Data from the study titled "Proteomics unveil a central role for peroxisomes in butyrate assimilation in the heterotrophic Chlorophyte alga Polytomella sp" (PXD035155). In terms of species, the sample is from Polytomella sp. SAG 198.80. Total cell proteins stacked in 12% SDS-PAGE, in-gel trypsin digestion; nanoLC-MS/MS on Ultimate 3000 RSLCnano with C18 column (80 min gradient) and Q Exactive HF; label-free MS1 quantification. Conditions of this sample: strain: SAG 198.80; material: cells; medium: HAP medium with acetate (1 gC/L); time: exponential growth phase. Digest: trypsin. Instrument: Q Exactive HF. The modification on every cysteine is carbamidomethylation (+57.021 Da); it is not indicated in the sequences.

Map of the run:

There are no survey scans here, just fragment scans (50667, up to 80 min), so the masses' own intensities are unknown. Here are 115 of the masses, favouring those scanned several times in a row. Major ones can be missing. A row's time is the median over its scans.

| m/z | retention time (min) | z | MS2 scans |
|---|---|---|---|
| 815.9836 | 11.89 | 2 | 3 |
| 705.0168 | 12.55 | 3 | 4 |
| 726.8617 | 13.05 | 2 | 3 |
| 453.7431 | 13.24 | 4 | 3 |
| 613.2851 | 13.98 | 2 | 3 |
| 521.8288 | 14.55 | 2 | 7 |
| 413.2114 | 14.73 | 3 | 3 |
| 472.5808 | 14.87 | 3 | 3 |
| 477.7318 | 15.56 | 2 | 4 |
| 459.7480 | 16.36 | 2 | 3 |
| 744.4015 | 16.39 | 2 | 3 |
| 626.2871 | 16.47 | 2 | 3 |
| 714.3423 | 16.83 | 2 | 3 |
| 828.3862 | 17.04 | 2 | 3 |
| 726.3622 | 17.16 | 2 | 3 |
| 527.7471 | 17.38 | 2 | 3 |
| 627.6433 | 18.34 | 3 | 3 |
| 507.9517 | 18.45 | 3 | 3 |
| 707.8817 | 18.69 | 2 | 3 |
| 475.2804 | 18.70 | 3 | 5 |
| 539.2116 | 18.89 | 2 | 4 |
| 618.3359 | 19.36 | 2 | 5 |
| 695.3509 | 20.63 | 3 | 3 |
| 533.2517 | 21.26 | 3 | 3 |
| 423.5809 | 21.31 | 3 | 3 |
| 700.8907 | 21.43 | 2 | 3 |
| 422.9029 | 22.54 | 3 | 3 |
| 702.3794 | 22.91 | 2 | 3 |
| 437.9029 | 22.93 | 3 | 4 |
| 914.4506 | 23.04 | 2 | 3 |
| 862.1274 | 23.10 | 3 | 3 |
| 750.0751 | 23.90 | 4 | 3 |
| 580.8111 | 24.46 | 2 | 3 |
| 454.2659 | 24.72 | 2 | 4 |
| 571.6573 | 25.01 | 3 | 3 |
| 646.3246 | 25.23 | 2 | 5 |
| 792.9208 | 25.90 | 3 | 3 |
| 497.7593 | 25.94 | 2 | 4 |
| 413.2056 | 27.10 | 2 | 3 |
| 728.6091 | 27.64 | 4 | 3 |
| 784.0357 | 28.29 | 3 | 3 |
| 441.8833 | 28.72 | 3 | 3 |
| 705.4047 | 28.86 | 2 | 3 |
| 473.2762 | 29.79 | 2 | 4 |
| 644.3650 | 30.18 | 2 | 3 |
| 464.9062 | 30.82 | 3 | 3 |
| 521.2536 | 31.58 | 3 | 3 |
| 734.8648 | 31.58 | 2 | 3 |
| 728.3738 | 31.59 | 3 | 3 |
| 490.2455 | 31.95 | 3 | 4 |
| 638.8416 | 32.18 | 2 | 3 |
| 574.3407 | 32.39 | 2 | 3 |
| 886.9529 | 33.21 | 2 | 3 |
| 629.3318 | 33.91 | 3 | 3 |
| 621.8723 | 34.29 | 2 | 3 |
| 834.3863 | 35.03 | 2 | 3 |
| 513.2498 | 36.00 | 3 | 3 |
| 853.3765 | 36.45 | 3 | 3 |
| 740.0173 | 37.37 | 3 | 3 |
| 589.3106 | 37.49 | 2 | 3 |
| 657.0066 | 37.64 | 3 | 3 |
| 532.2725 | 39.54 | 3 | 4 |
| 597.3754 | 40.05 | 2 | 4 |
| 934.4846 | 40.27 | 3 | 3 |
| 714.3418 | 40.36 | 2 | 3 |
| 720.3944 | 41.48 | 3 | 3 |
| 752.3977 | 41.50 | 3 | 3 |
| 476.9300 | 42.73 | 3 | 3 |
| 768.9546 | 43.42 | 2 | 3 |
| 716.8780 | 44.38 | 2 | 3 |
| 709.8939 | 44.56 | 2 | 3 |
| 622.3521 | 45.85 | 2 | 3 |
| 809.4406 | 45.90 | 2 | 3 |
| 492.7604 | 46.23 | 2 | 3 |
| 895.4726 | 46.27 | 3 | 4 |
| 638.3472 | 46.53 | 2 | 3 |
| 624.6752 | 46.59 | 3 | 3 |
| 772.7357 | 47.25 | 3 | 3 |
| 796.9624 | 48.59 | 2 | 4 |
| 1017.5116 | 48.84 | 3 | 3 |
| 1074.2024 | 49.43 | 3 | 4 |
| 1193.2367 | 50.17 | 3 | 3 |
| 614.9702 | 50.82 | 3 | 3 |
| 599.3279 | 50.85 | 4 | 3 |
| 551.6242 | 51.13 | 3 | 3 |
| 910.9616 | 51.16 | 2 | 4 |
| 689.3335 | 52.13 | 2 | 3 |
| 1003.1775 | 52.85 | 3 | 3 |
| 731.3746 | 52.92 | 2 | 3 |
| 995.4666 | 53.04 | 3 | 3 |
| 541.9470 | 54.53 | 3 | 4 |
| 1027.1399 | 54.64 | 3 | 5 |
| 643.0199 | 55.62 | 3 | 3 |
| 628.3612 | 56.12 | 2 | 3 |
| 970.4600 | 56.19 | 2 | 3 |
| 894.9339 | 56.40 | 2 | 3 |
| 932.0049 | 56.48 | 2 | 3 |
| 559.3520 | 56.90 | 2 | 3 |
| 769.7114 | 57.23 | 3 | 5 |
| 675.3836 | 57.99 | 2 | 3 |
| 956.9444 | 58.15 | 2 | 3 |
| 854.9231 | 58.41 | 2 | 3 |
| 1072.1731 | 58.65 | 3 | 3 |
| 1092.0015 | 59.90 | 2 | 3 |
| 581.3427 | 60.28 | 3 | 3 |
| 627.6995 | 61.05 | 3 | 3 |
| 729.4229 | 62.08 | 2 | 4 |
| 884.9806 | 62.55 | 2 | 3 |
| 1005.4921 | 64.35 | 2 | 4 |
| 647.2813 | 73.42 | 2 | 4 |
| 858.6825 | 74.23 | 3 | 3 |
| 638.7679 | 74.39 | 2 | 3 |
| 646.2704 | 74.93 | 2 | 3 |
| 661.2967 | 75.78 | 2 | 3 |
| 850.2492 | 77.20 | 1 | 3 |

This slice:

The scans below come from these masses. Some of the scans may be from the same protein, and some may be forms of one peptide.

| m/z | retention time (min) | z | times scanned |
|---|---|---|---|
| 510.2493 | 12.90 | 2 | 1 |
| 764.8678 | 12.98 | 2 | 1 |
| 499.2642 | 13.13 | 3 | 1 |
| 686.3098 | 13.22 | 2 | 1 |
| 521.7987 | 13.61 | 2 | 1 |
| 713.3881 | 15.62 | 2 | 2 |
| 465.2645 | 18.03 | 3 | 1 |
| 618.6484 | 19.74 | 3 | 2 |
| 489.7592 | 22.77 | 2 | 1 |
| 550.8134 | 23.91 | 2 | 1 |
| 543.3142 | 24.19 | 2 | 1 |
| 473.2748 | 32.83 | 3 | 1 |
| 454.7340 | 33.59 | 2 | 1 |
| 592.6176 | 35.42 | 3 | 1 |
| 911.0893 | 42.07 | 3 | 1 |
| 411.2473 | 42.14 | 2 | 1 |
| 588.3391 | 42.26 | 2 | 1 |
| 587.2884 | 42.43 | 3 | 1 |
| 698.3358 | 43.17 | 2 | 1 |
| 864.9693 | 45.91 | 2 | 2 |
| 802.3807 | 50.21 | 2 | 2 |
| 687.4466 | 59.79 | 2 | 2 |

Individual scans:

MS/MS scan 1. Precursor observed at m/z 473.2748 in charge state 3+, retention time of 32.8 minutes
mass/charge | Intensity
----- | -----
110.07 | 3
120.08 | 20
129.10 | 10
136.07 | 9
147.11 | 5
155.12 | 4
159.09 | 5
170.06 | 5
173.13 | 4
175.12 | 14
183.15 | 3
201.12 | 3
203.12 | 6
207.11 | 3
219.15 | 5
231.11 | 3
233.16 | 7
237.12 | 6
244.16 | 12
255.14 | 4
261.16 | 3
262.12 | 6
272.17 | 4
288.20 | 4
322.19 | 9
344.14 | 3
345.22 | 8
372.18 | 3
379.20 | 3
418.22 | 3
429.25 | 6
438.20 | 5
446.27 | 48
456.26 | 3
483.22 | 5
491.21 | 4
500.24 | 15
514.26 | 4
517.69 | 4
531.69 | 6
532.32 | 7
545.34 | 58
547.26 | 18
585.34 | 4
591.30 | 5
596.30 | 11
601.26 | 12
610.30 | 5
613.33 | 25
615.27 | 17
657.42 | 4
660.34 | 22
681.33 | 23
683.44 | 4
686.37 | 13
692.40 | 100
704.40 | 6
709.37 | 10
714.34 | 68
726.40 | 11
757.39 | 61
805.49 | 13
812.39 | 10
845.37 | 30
Interpretation: NKEQLLFVTGLR, 0.99
From: Ribosome biogenesis protein BMS1/TSR1 C-terminal domain-containing protein (PPAR00522_LOCUS19716, A0A7S0VFX9, Polytomella parva)
Annotated peaks: Imm-F (120.08) | VT-CO internal (173.13) | y1 (175.12) | VT internal (201.12) | LF-CO internal (233.16) | LF internal (261.16) | y2 (288.20) | y3 (345.22) | b3 (372.18) | y4-NH3 (429.25) | y4 (446.27) | b4-NH3 (483.22) | b4 (500.24) | y5 (545.34) | b5-NH3 (596.30) | b5 (613.33) | y6 (692.40) | b6 (726.40) | y7 (805.49)

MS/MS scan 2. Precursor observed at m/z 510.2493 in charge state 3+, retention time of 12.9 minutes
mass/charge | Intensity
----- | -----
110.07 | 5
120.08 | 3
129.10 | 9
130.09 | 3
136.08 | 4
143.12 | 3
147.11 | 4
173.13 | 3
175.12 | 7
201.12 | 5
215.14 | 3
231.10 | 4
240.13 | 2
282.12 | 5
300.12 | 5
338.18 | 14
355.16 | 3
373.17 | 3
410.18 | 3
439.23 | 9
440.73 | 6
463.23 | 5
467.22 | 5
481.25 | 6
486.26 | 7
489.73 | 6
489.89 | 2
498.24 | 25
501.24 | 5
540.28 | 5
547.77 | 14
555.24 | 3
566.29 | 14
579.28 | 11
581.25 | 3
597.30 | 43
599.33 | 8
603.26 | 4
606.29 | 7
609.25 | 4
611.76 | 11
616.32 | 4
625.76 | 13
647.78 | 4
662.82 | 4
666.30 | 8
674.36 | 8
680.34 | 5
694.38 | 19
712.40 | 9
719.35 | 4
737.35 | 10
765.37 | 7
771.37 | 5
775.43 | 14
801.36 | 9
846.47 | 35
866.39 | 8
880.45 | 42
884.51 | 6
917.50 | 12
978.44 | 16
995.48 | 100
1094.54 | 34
Interpretation: DKEILEGM(ox)GTTYR, 0.99
From: LysM domain-containing protein (PPAR00522_LOCUS1652, A0A7S0UNS3, Polytomella parva)
Annotated peaks: Imm-Y (136.08) | y1 (175.12) | y2 (338.18) | b3-H2O (355.16) | b3 (373.17) | y3 (439.23) | b4 (486.26) | y4 (540.28) | y5-H2O (579.28) | y5 (597.30) | y6-CH4SO (680.34) | y7-CH4SO (737.35) | y7 (801.36)

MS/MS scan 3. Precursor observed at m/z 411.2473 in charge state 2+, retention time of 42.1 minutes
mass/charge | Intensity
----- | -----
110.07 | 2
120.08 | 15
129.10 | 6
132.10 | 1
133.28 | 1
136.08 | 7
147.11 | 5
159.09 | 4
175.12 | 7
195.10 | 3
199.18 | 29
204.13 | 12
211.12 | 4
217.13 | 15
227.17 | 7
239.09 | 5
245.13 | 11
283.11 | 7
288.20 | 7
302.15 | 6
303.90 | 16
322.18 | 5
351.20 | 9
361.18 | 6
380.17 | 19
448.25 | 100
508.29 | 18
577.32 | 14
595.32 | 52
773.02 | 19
Interpretation: LLFPFGK, 0.99
From: Inositol hexakisphosphate and diphosphoinositol-pentakisphosphate kinase (PPAR00522_LOCUS9861, A0A7S0UVY2, Polytomella parva)
Annotated peaks: Imm-F (120.08) | y1-H2O (129.10) | y1 (147.11) | a2 (199.18) | y2 (204.13) | FP-CO internal (217.13) | b2 (227.17) | FP internal (245.13) | PFG internal (302.15) | y3 (351.20) | y4 (448.25) | y5 (595.32)

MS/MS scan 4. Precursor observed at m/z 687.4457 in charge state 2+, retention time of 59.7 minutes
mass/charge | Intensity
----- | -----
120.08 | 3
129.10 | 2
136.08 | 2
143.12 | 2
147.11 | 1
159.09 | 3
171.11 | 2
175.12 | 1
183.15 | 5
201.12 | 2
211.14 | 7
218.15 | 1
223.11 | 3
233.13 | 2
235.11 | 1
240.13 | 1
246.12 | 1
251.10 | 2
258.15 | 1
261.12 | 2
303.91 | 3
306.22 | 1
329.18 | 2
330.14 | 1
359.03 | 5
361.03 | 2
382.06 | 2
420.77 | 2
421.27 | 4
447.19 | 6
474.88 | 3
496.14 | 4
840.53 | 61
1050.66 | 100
Interpretation: LPLPLPSVVALVR, 0.65
From: Proteasome component Ecm29 N-terminal domain-containing protein (PPAR00522_LOCUS11491, A0A7S0V654, Polytomella parva), if the peptide is right
Annotated peaks: VA-CO internal (143.12) | VA internal (171.11) | y1 (175.12) | a2 (183.15) | b2 (211.14) | b3-H2O (306.22) | y8++ (420.77) | y8 (840.53) | y10 (1050.66)

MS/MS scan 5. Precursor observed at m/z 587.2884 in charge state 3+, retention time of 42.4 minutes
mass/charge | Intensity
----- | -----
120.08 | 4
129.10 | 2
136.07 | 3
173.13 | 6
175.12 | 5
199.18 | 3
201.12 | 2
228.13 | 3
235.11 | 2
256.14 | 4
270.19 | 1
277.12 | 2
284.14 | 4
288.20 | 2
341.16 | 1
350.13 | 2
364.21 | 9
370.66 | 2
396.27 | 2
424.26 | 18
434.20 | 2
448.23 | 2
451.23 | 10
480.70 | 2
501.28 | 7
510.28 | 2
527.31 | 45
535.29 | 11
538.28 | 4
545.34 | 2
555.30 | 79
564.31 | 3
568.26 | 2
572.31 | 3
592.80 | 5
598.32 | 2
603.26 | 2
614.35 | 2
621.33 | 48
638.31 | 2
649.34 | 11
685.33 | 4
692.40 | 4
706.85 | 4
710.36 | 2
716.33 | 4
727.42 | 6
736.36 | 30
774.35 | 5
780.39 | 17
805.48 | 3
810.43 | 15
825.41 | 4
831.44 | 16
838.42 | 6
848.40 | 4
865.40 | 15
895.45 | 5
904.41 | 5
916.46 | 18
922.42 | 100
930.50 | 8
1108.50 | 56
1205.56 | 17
Interpretation: RLPGMPWGEN(deam)GLFER, 0.99
From: Uncharacterized protein (PPAR00522_LOCUS7247, A0A7S0YDU0, Polytomella parva)
Annotated peaks: Imm-F (120.08) | y1 (175.12) | PW-CO internal (256.14) | b2 (270.19) | FE internal (277.12) | PW internal (284.14) | a4 (396.27) | b4 (424.26) | y3-NH3 (434.20) | b8++ (448.23) | y3 (451.23) | a5 (527.31) | b5-NH3 (538.28) | b5 (555.30) | y4 (564.31) | y5 (621.33) | y6 (736.36) | y7 (865.40) | b8 (895.45) | y8-H2O (904.41) | y8 (922.42) | y9 (1108.50) | y10 (1205.56)

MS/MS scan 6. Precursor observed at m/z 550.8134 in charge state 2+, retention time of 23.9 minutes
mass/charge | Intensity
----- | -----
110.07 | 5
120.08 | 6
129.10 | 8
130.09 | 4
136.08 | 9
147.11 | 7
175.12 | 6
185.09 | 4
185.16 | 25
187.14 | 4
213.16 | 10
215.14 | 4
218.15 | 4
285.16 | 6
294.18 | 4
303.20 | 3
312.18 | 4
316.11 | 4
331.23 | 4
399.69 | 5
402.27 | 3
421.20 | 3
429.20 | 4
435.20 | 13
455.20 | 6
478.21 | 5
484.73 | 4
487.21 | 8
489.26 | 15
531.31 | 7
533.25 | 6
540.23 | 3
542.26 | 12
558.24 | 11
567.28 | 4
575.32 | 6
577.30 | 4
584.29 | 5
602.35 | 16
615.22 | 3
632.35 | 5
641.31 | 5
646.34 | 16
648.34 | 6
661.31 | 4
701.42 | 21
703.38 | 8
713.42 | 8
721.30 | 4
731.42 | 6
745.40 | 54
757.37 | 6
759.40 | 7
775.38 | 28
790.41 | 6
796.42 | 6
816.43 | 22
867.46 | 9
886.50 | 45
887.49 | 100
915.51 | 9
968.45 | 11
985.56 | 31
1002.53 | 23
Interpretation: LVLEDEALAK, 0.99
From: Inositol hexakisphosphate and diphosphoinositol-pentakisphosphate kinase (PPAR00522_LOCUS9861, A0A7S0UVY2, Polytomella parva)
Annotated peaks: y1-H2O (129.10) | y1-NH3 (130.09) | y1 (147.11) | a2 (185.16) | b2 (213.16) | y2 (218.15) | y3 (331.23) | y4 (402.27) | y5 (531.31) | y6 (646.34) | y7-H2O (757.37) | y7 (775.38)

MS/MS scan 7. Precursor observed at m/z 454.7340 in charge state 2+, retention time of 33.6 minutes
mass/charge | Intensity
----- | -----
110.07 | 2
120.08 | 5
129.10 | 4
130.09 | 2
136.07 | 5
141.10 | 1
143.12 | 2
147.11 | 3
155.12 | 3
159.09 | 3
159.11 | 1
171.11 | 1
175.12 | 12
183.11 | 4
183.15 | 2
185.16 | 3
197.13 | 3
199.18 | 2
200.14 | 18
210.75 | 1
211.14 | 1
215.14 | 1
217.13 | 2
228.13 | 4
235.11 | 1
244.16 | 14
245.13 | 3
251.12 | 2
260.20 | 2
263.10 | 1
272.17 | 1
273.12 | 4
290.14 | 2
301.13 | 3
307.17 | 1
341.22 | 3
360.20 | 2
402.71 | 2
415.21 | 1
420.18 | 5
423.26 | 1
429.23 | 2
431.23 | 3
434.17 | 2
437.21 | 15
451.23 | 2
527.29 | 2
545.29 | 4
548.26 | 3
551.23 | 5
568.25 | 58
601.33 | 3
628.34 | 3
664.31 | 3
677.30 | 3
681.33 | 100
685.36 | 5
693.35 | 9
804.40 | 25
Interpretation: NLLMFDR, 0.99
From: Inositol hexakisphosphate and diphosphoinositol-pentakisphosphate kinase (PPAR00522_LOCUS9861, A0A7S0UVY2, Polytomella parva)
Annotated peaks: Imm-F (120.08) | y1 (175.12) | a2 (200.14) | LM-CO internal (217.13) | b2 (228.13) | FD-CO internal (235.11) | LM internal (245.13) | FD internal (263.10) | y2-NH3 (273.12) | y2 (290.14) | b3 (341.22) | y3-NH3 (420.18) | y3 (437.21) | y4-NH3 (551.23) | y4 (568.25) | y5-NH3 (664.31) | y5 (681.33)

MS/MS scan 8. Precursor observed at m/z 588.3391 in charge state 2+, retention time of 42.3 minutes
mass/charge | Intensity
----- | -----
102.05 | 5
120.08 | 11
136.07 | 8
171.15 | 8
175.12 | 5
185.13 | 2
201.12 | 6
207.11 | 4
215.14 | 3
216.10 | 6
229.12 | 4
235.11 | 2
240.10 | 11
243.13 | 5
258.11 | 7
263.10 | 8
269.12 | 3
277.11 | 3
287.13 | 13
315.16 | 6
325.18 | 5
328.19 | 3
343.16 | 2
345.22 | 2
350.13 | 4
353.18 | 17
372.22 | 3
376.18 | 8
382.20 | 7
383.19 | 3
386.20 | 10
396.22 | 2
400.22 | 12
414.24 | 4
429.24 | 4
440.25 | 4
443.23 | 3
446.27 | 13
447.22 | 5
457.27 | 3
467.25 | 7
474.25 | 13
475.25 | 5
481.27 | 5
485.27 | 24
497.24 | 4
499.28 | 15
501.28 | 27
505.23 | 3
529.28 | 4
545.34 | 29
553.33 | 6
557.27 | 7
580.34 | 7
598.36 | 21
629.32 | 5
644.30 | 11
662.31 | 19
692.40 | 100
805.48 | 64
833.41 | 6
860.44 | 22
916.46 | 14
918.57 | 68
Compared with scan 1, the neutral mass is about 242.14 Da lighter. Shared peaks include scan 1's y1, y3, y4, y5, y6 and y7. Moved by the same mass: scan 1's b4 to 258.11 (b2 here).
Interpretation: EQLLFVTGLR, 0.99
From: Ribosome biogenesis protein BMS1/TSR1 C-terminal domain-containing protein (PPAR00522_LOCUS19716, A0A7S0VFX9, Polytomella parva)
Annotated peaks: a1 (102.05) | Imm-F (120.08) | y1 (175.12) | VT internal (201.12) | b2-H2O (240.10) | b2 (258.11) | y3 (345.22) | b3-H2O (353.18) | y4-NH3 (429.24) | y4 (446.27) | y5 (545.34) | y6 (692.40) | y7 (805.48) | y8 (918.57)

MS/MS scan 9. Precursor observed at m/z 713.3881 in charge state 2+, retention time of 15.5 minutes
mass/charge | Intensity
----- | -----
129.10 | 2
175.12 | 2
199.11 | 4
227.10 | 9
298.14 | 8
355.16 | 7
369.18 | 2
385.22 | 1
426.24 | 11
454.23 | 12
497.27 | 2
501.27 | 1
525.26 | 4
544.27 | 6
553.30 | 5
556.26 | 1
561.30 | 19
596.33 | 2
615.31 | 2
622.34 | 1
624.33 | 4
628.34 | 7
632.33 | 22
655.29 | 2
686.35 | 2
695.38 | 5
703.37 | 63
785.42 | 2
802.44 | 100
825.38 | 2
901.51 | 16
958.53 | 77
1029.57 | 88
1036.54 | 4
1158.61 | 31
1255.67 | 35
Interpretation: unassigned

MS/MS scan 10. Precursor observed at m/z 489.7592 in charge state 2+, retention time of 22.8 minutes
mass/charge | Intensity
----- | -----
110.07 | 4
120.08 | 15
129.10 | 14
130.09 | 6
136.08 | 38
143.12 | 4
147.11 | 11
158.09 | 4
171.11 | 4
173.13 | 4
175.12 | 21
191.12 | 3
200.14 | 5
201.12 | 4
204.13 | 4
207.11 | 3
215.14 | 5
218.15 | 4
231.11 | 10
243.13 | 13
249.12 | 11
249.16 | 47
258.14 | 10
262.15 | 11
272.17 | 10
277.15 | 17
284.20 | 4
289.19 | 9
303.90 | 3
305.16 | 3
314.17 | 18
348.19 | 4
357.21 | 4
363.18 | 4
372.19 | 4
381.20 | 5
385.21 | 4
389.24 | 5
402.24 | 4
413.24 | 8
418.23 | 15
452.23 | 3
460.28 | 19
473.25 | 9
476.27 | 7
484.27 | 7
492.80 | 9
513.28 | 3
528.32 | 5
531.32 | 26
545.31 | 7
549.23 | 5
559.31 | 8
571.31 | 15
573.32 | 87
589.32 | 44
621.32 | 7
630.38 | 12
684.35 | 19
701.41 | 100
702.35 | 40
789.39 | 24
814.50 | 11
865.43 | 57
Interpretation: IYEPLGMR, 0.98
From: TLC domain-containing protein (PPAR00522_LOCUS17060, A0A7S0YMV2, Polytomella parva)
Annotated peaks: Imm-Y (136.08) | y1-NH3 (158.09) | y1 (175.12) | a2 (249.16) | b2 (277.15) | y3 (363.18) | y4 (476.27) | y5 (573.32) | y6-H2O (684.35) | y6 (702.35) | y7 (865.43)
Further peaks fit a co-eluting peptide: YLAVIEAAK [z=2] - y1 (147.11) | y2 (218.15) | y3 (289.19) | b3 (348.19) | y4 (418.23) | y5 (531.32) | y6 (630.38) | y8 (814.50)

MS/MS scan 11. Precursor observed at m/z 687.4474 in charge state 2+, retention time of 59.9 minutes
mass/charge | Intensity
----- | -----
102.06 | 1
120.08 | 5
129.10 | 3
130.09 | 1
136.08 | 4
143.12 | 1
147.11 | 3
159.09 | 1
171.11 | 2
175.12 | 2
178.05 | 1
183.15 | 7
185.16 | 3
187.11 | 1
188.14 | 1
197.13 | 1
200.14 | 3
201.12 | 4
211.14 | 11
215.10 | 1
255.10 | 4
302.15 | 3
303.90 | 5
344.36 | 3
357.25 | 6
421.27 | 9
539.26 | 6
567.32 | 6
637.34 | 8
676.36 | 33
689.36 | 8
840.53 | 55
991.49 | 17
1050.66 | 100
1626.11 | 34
Interpretation: LPLPLPSVVALVR, 0.45
From: Proteasome component Ecm29 N-terminal domain-containing protein (PPAR00522_LOCUS11491, A0A7S0V654, Polytomella parva), if the peptide is right
Annotated peaks: VA-CO internal (143.12) | VA internal (171.11) | y1 (175.12) | a2 (183.15) | SV internal (187.11) | b2 (211.14) | y8 (840.53) | y10 (1050.66)

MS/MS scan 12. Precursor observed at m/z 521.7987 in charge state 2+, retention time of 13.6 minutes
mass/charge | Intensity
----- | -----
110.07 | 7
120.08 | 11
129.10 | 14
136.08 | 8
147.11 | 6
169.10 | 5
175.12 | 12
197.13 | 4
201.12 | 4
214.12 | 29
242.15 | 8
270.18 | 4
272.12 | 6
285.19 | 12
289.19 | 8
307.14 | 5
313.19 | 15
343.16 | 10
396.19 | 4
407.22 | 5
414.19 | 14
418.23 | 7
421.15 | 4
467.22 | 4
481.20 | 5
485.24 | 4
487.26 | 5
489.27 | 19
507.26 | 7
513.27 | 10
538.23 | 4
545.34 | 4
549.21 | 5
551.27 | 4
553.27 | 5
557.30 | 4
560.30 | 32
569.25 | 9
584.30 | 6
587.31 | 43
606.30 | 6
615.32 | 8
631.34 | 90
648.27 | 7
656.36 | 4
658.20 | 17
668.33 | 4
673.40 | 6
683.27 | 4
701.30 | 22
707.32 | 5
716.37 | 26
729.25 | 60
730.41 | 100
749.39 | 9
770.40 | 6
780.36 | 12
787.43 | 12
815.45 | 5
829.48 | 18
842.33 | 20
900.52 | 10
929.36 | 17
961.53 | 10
Interpretation: AAAVVAAAEAAK, 0.99
From: Ribosome biogenesis protein BMS1/TSR1 C-terminal domain-containing protein (PPAR00522_LOCUS19716, A0A7S0VFX9, Polytomella parva)
Annotated peaks: y1-H2O (129.10) | y1 (147.11) | y2-NH3 (201.12) | b3 (214.12) | AAV internal (242.15) | AVV internal (270.18) | AAE internal (272.12) | a4 (285.19) | y3 (289.19) | b4 (313.19) | AAAE internal (343.16) | y4 (418.23) | y5 (489.27) | y6 (560.30) | y7 (631.34) | y8 (730.41) | y9 (829.48) | y10 (900.52)

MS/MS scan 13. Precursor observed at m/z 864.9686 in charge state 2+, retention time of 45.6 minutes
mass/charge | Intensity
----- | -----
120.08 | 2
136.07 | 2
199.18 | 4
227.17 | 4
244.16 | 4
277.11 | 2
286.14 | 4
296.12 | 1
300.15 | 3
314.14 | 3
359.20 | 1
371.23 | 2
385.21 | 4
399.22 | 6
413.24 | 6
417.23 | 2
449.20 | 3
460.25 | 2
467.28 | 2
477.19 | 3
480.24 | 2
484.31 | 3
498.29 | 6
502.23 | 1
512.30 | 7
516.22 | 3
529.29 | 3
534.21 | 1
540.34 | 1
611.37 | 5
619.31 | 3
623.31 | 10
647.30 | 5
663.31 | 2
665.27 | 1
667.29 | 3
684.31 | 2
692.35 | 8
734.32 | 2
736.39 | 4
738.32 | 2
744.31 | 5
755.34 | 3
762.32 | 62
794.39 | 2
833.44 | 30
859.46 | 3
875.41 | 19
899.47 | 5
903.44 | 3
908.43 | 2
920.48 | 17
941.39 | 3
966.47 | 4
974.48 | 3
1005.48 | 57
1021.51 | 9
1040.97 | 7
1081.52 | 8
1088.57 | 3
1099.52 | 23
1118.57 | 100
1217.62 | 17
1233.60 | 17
Interpretation: LLADVVIPSEYGLDPK, 0.99
From: Inositol hexakisphosphate and diphosphoinositol-pentakisphosphate kinase (PPAR00522_LOCUS9861, A0A7S0UVY2, Polytomella parva)
Annotated peaks: Imm-Y (136.07) | a2 (199.18) | b2 (227.17) | y2 (244.16) | ADV internal (286.14) | LAD internal (300.15) | ADVV internal (385.21) | LADV internal (399.22) | b4 (413.24) | YGLD internal (449.20) | PSEY internal (477.19) | a5 (484.31) | b5 (512.30) | y5 (529.29) | b6 (611.37) | PSEYGL internal (647.30) | y6 (692.35) | y8 (908.43) | y9 (1005.48) | y10 (1118.57) | y11 (1217.62)

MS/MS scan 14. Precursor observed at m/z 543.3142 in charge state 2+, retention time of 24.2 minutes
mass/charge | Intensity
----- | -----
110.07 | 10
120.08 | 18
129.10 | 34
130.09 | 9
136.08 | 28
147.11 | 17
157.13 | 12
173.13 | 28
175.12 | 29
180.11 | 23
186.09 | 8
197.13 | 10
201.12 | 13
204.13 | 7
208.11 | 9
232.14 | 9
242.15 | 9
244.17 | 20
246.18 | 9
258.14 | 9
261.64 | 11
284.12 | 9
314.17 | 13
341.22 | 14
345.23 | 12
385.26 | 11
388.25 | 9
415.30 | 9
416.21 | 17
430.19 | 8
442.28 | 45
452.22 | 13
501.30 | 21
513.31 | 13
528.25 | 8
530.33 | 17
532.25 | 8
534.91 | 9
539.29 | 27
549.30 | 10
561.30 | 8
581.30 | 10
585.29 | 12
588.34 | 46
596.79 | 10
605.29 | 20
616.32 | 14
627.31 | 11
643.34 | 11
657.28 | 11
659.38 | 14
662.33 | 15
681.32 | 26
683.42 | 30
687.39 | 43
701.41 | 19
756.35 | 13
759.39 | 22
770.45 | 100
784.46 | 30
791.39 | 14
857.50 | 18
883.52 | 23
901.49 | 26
Interpretation: EALSGLQPLR at M+2, 0.99
From: Proteasome component Ecm29 N-terminal domain-containing protein (PPAR00522_LOCUS11491, A0A7S0V654, Polytomella parva)
Annotated peaks: y1 (175.12) | b3 (314.17) | y3 (385.26) | y4 (513.31) | y6 (683.42) | y7 (770.45)

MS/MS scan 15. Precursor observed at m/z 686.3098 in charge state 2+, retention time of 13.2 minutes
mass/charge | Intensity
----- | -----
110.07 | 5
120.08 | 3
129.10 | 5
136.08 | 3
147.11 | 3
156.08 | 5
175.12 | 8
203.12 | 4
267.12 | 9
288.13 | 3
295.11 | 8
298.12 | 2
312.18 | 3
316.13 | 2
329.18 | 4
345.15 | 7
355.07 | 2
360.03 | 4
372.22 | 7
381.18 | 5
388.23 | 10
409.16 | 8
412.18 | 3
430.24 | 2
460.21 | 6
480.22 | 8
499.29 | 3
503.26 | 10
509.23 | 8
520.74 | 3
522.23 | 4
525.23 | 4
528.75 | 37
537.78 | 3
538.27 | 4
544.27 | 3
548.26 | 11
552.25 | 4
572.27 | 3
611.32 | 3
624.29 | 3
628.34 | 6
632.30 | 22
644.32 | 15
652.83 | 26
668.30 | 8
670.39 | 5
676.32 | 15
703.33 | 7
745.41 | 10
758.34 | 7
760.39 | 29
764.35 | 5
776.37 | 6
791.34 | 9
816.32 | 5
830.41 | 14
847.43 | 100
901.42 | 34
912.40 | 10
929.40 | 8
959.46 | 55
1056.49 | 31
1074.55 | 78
Interpretation: EWPPADGAPASHH, 0.98
From: Uncharacterized protein (PPAR00522_LOCUS7247, A0A7S0YDU0, Polytomella parva)
Annotated peaks: Imm-H (110.07) | y1 (156.08) | a2 (288.13) | b2-H2O (298.12) | b2 (316.13) | y10++ (480.22) | y11++ (528.75) | y5 (548.26) | y7 (676.32) | y8 (791.34) | y11 (1056.49)

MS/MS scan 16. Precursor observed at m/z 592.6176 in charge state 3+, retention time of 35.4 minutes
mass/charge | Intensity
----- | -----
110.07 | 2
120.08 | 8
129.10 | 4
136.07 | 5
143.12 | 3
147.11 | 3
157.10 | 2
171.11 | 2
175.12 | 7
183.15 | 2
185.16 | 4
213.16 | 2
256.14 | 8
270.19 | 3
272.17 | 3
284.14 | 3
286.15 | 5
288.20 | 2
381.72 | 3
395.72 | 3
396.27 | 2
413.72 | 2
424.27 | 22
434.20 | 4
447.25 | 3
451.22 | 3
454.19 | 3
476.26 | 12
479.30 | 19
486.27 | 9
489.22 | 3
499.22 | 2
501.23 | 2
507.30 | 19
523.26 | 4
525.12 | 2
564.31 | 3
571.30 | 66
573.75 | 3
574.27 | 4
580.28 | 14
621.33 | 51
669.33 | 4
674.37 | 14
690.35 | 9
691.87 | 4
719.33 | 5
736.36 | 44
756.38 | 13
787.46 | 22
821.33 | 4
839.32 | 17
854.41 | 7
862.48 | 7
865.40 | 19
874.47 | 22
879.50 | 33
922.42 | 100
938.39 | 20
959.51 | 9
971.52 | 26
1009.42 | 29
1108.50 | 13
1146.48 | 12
Compared with scan 5, this peptide measures about 15.99 Da heavier. Recurring here: scan 5's y1, y3, y4, y5, y6, y7, y8 and y9. Shifted by that mass: scan 5's b5 to 571.30.
Interpretation: RLPGM(ox)PWGEN(deam)GLFER, 0.95; or RLP(ox)GMPWGEN(deam)GLFER, 0.05
Localization is not certain.
From: Uncharacterized protein (PPAR00522_LOCUS7247, A0A7S0YDU0, Polytomella parva)
Annotated peaks for the first candidate: Imm-F (120.08) | GL-CO internal (143.12) | GL internal (171.11) | y1 (175.12) | PW-CO internal (256.14) | b2 (270.19) | PW internal (284.14) | b5++ (286.15) | a4 (396.27) | b4 (424.27) | y3-NH3 (434.20) | y3 (451.22) | b5-CH4SO (507.30) | y4 (564.31) | b5 (571.30) | y5 (621.33) | y6-NH3 (719.33) | y6 (736.36) | y7 (865.40) | y8 (922.42) | y9 (1108.50)

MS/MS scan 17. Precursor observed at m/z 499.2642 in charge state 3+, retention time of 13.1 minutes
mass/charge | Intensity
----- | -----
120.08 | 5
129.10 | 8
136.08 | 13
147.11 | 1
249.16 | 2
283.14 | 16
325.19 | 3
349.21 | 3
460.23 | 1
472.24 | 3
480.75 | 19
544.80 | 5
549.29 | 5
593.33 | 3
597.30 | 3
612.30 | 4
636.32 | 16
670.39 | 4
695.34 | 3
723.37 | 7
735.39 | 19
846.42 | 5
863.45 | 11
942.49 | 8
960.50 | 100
Interpretation: YFPKPQVSAETTK, 0.99
From: Uncharacterized protein (PPAR00522_LOCUS7247, A0A7S0YDU0, Polytomella parva)
Annotated peaks: Imm-F (120.08) | y1-H2O (129.10) | Imm-Y (136.08) | y1 (147.11) | a2 (283.14) | PQV internal (325.19) | y3 (349.21) | y9-NH3++ (472.24) | y9++ (480.75) | y10++ (544.80) | y5 (549.29) | y11++ (593.33) | PQVSAE internal (612.30) | y6 (636.32) | y7 (735.39) | y8-NH3 (846.42) | y8 (863.45) | y9-H2O (942.49) | y9 (960.50)

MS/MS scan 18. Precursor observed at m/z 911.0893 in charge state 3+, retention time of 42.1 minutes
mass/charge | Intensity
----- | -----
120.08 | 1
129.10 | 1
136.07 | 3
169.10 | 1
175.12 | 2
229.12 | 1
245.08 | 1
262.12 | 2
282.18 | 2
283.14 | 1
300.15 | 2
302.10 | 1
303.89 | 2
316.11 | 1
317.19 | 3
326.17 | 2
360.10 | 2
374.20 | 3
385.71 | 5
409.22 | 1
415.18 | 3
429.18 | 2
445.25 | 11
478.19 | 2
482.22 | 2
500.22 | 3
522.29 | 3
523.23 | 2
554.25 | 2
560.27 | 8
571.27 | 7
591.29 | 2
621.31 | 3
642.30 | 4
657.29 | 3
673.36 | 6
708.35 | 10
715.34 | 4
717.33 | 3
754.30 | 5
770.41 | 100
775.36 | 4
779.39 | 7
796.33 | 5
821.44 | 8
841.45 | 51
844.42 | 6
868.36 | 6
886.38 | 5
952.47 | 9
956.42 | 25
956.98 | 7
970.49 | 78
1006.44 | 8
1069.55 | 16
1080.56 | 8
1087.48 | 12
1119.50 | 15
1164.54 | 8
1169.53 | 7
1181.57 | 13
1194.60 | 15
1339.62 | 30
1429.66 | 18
Interpretation: AAADELAENAYLADDEVEAPLDQAAR, 0.99
From: Ribosome biogenesis protein BMS1/TSR1 C-terminal domain-containing protein (PPAR00522_LOCUS19716, A0A7S0VFX9, Polytomella parva)
Annotated peaks: Imm-Y (136.07) | AP internal (169.10) | y1 (175.12) | EV internal (229.12) | DE internal (245.08) | APL internal (282.18) | LAD internal (300.15) | ADD internal (302.10) | ADE internal (316.11) | y3 (317.19) | PLD internal (326.17) | DDE internal (360.10) | y7++ (385.71) | LADD internal (415.18) | y4 (445.25) | ENAY internal (478.19) | y5 (560.27) | b6 (571.27) | y11-NH3++ (591.29) | b7 (642.30) | y6 (673.36) | y7 (770.41) | y8 (841.45) | b9-NH3 (868.36) | y9-H2O (952.47) | b10 (956.42) | y9 (970.49) | y10 (1069.55) | b11 (1119.50) | y11-NH3 (1181.57)

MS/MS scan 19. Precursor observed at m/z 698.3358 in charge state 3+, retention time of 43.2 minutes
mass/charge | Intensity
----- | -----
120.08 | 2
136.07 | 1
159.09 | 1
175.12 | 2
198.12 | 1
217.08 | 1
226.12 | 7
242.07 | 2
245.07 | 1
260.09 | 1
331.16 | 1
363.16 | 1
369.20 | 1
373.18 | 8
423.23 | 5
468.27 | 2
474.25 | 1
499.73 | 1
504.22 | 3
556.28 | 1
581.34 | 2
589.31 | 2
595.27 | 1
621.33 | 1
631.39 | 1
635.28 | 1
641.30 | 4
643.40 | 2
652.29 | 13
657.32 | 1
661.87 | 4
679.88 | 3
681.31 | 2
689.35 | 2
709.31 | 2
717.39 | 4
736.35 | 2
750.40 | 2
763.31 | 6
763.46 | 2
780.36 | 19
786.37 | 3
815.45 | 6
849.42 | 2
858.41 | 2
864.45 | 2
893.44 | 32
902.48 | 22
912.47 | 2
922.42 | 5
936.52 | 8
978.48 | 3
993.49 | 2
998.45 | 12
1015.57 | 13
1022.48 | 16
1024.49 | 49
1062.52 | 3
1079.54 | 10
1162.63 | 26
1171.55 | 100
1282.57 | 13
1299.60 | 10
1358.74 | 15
Interpretation: no confident match

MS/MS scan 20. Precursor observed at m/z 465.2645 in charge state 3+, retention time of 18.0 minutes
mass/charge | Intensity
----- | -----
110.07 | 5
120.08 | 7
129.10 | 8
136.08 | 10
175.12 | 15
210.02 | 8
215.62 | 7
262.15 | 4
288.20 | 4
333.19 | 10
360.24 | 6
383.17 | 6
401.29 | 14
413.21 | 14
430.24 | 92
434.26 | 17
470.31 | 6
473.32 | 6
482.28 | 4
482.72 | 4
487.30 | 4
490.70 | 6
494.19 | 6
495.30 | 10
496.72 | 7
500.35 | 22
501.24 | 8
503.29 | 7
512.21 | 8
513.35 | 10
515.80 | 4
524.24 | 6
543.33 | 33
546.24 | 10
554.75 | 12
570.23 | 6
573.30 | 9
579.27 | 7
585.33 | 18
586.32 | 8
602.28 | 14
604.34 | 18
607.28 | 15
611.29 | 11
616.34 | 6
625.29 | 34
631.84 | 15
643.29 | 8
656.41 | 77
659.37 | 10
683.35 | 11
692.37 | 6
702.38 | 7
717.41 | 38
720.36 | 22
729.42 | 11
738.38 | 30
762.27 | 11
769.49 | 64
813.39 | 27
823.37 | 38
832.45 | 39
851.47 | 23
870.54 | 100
Interpretation: ISEGHTILLPASR, 0.99
From: LysM domain-containing protein (PPAR00522_LOCUS1652, A0A7S0UNS3, Polytomella parva)
Annotated peaks: Imm-H (110.07) | y1 (175.12) | y4++ (215.62) | y2 (262.15) | y3 (333.19) | y4-NH3 (413.21) | y4 (430.24) | y9-H2O++ (495.30) | b5 (524.24) | y5 (543.33) | b6-H2O (607.28) | b6 (625.29) | y12-H2O++ (631.84) | y6 (656.41) | b7-H2O (720.36) | b7 (738.38) | y7 (769.49) | b8 (851.47) | y8 (870.54)

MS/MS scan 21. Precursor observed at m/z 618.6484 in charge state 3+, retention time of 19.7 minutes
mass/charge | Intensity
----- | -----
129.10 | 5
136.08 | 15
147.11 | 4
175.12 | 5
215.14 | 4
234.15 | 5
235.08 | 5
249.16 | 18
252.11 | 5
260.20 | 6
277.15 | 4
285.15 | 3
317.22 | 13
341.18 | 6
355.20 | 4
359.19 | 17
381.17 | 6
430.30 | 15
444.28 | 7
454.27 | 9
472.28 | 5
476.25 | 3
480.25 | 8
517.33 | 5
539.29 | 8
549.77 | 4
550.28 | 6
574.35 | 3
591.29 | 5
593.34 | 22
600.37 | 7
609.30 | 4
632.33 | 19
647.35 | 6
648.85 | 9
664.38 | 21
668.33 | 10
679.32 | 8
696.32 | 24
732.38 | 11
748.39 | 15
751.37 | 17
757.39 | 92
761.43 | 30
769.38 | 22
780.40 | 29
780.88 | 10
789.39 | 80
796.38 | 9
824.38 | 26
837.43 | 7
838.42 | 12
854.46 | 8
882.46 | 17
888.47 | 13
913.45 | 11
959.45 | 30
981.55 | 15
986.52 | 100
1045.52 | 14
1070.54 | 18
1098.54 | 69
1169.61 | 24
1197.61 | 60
Interpretation: IYPIRGDETISEVM(ox)SK, 0.90
From: LysM domain-containing protein (PPAR00522_LOCUS1652, A0A7S0UNS3, Polytomella parva)
Annotated peaks: y1-H2O (129.10) | Imm-Y (136.08) | y1 (147.11) | y2 (234.15) | a2 (249.16) | b2 (277.15) | y4 (480.25) | PIRGD internal (539.29) | y5-H2O (591.29) | y5 (609.30) | y6-CH4SO (632.33) | PIRGDE internal (668.33) | b12-NH3++ (679.32) | y6 (696.32) | y14-CH4SO++ (757.39) | y14-H2O++ (780.40) | y14-NH3++ (780.88) | y14++ (789.39) | b9 (1045.52)

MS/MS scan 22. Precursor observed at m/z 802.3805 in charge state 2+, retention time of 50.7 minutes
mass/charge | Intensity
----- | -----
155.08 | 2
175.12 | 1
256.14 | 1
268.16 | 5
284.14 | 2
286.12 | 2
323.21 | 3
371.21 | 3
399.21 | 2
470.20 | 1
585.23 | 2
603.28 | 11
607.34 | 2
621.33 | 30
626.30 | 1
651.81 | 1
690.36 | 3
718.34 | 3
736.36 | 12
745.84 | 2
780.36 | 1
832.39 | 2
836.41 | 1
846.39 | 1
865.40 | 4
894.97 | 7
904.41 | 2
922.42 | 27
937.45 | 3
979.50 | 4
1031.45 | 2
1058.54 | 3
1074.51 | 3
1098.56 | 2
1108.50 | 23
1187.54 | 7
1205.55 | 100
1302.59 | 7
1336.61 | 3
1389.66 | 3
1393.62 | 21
Compared with scan 5, this peptide measures about 156.10 Da lighter. The peaks in common include that scan's y1, y5, y6, y7, y8, y9 and y10. Moved by the same mass: that scan's b4 to 268.16 (b3 here), b5 to 399.21 (b4 here).
Interpretation: LPGMPWGEN(deam)GLFER, 0.99
From: Uncharacterized protein (PPAR00522_LOCUS7247, A0A7S0YDU0, Polytomella parva)
Annotated peaks: PG internal (155.08) | y1 (175.12) | PW-CO internal (256.14) | b3 (268.16) | PW internal (284.14) | PGM internal (286.12) | a4 (371.21) | b4 (399.21) | PWGE internal (470.20) | PWGEN(deam) internal (585.23) | y10++ (603.28) | y5 (621.33) | y6-H2O (718.34) | y6 (736.36) | y13++ (745.84) | y7 (865.40) | y8-H2O (904.41) | y8 (922.42) | y9 (1108.50) | y10-H2O (1187.54) | y10 (1205.55) | y12 (1393.62)

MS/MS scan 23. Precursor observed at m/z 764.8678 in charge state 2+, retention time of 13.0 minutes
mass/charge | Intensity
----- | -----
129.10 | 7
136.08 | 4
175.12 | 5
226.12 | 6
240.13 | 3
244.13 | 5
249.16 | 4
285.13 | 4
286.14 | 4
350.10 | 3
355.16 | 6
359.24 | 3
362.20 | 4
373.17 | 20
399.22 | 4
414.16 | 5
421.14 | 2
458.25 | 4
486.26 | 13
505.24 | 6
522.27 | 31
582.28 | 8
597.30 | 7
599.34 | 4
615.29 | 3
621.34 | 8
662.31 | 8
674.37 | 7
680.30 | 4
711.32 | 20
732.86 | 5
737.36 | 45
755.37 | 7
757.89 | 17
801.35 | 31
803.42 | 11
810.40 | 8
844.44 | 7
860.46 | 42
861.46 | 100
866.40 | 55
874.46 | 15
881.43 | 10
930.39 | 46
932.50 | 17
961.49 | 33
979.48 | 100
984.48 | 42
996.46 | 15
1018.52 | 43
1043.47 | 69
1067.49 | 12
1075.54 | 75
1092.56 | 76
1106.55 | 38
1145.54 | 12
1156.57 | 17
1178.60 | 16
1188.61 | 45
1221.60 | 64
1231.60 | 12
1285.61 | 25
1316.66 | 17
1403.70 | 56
The same neutral mass as scan 2, in a different charge state and at about the same time. The peaks in common include that scan's b3, b4, y1, y5 and y7.
Interpretation: DKEILEGM(ox)GTTYR, 0.99
From: LysM domain-containing protein (PPAR00522_LOCUS1652, A0A7S0UNS3, Polytomella parva)
Annotated peaks: Imm-Y (136.08) | y1 (175.12) | b2-H2O (226.12) | b2 (244.13) | b3-H2O (355.16) | b3 (373.17) | b4 (486.26) | y4-H2O (522.27) | y5 (597.30) | b5 (599.34) | precursor-CH4SO++ (732.86) | y7-CH4SO (737.36) | y7 (801.35) | y8-CH4SO (866.40) | y8 (930.39) | y9-CH4SO (979.48) | y9 (1043.47) | y10-CH4SO (1092.56) | y10 (1156.57) | y11-CH4SO (1221.60) | y11 (1285.61)

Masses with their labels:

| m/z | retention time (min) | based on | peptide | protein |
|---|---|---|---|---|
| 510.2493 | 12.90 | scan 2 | DKEILEGM(ox)GTTYR | LysM domain-containing protein (A0A7S0UNS3) |
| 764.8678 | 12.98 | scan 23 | DKEILEGM(ox)GTTYR | LysM domain-containing protein (A0A7S0UNS3) |
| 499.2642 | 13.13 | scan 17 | YFPKPQVSAETTK | Uncharacterized protein (A0A7S0YDU0) |
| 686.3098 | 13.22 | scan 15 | EWPPADGAPASHH | Uncharacterized protein (A0A7S0YDU0) |
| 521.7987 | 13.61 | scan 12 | AAAVVAAAEAAK | Ribosome biogenesis protein BMS1/TSR1 C-terminal domain-containing protein (A0A7S0VFX9) |
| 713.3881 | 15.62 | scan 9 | unassigned | - |
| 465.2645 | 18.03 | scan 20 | ISEGHTILLPASR | LysM domain-containing protein (A0A7S0UNS3) |
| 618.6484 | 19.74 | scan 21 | IYPIRGDETISEVM(ox)SK | LysM domain-containing protein (A0A7S0UNS3) |
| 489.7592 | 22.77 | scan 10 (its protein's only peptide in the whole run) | IYEPLGMR | TLC domain-containing protein (A0A7S0YMV2) (rests on one peptide) |
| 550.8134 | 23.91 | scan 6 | LVLEDEALAK | Inositol hexakisphosphate and diphosphoinositol-pentakisphosphate kinase (A0A7S0UVY2) |
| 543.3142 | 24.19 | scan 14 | EALSGLQPLR at M+2 | Proteasome component Ecm29 N-terminal domain-containing protein (A0A7S0V654) |
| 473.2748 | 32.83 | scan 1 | NKEQLLFVTGLR | Ribosome biogenesis protein BMS1/TSR1 C-terminal domain-containing protein (A0A7S0VFX9) |
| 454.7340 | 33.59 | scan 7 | NLLMFDR | Inositol hexakisphosphate and diphosphoinositol-pentakisphosphate kinase (A0A7S0UVY2) |
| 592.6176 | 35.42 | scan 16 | RLPGM(ox)PWGEN(deam)GLFER (site uncertain) | Uncharacterized protein (A0A7S0YDU0) |
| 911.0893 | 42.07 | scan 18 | AAADELAENAYLADDEVEAPLDQAAR | Ribosome biogenesis protein BMS1/TSR1 C-terminal domain-containing protein (A0A7S0VFX9) |
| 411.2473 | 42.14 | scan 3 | LLFPFGK | Inositol hexakisphosphate and diphosphoinositol-pentakisphosphate kinase (A0A7S0UVY2) |
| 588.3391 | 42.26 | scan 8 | EQLLFVTGLR | Ribosome biogenesis protein BMS1/TSR1 C-terminal domain-containing protein (A0A7S0VFX9) |
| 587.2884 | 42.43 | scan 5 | RLPGMPWGEN(deam)GLFER | Uncharacterized protein (A0A7S0YDU0) |
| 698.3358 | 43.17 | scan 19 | unassigned | - |
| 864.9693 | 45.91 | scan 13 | LLADVVIPSEYGLDPK | Inositol hexakisphosphate and diphosphoinositol-pentakisphosphate kinase (A0A7S0UVY2) |
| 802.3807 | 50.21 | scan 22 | LPGMPWGEN(deam)GLFER | Uncharacterized protein (A0A7S0YDU0) |
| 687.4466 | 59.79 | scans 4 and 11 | LPLPLPSVVALVR (uncertain) | Proteasome component Ecm29 N-terminal domain-containing protein (A0A7S0V654), if the peptide is right |

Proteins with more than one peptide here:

- Scans 1, 8, 12 and 18: 4 peptides of Ribosome biogenesis protein BMS1/TSR1 C-terminal domain-containing protein (PPAR00522_LOCUS19716, A0A7S0VFX9, Polytomella parva). These scans cover residues 27-38, 140-165 and 308-319 of its 529 residues.
- Scans 2, 20, 21 and 23: 3 peptides of LysM domain-containing protein (PPAR00522_LOCUS1652, A0A7S0UNS3, Polytomella parva). These scans cover residues 83-95 and 100-128 of its 217 residues.
- Scans 3, 6, 7 and 13: 4 peptides of Inositol hexakisphosphate and diphosphoinositol-pentakisphosphate kinase (PPAR00522_LOCUS9861, A0A7S0UVY2, Polytomella parva). These scans cover residues 98-104, 156-171, 270-279 and 524-530 of its 615 residues.
- Scans 5, 15, 16, 17 and 22: 4 peptides of Uncharacterized protein (PPAR00522_LOCUS7247, A0A7S0YDU0, Polytomella parva). These scans cover residues 33-45, 92-106 and 113-125 of its 125 residues.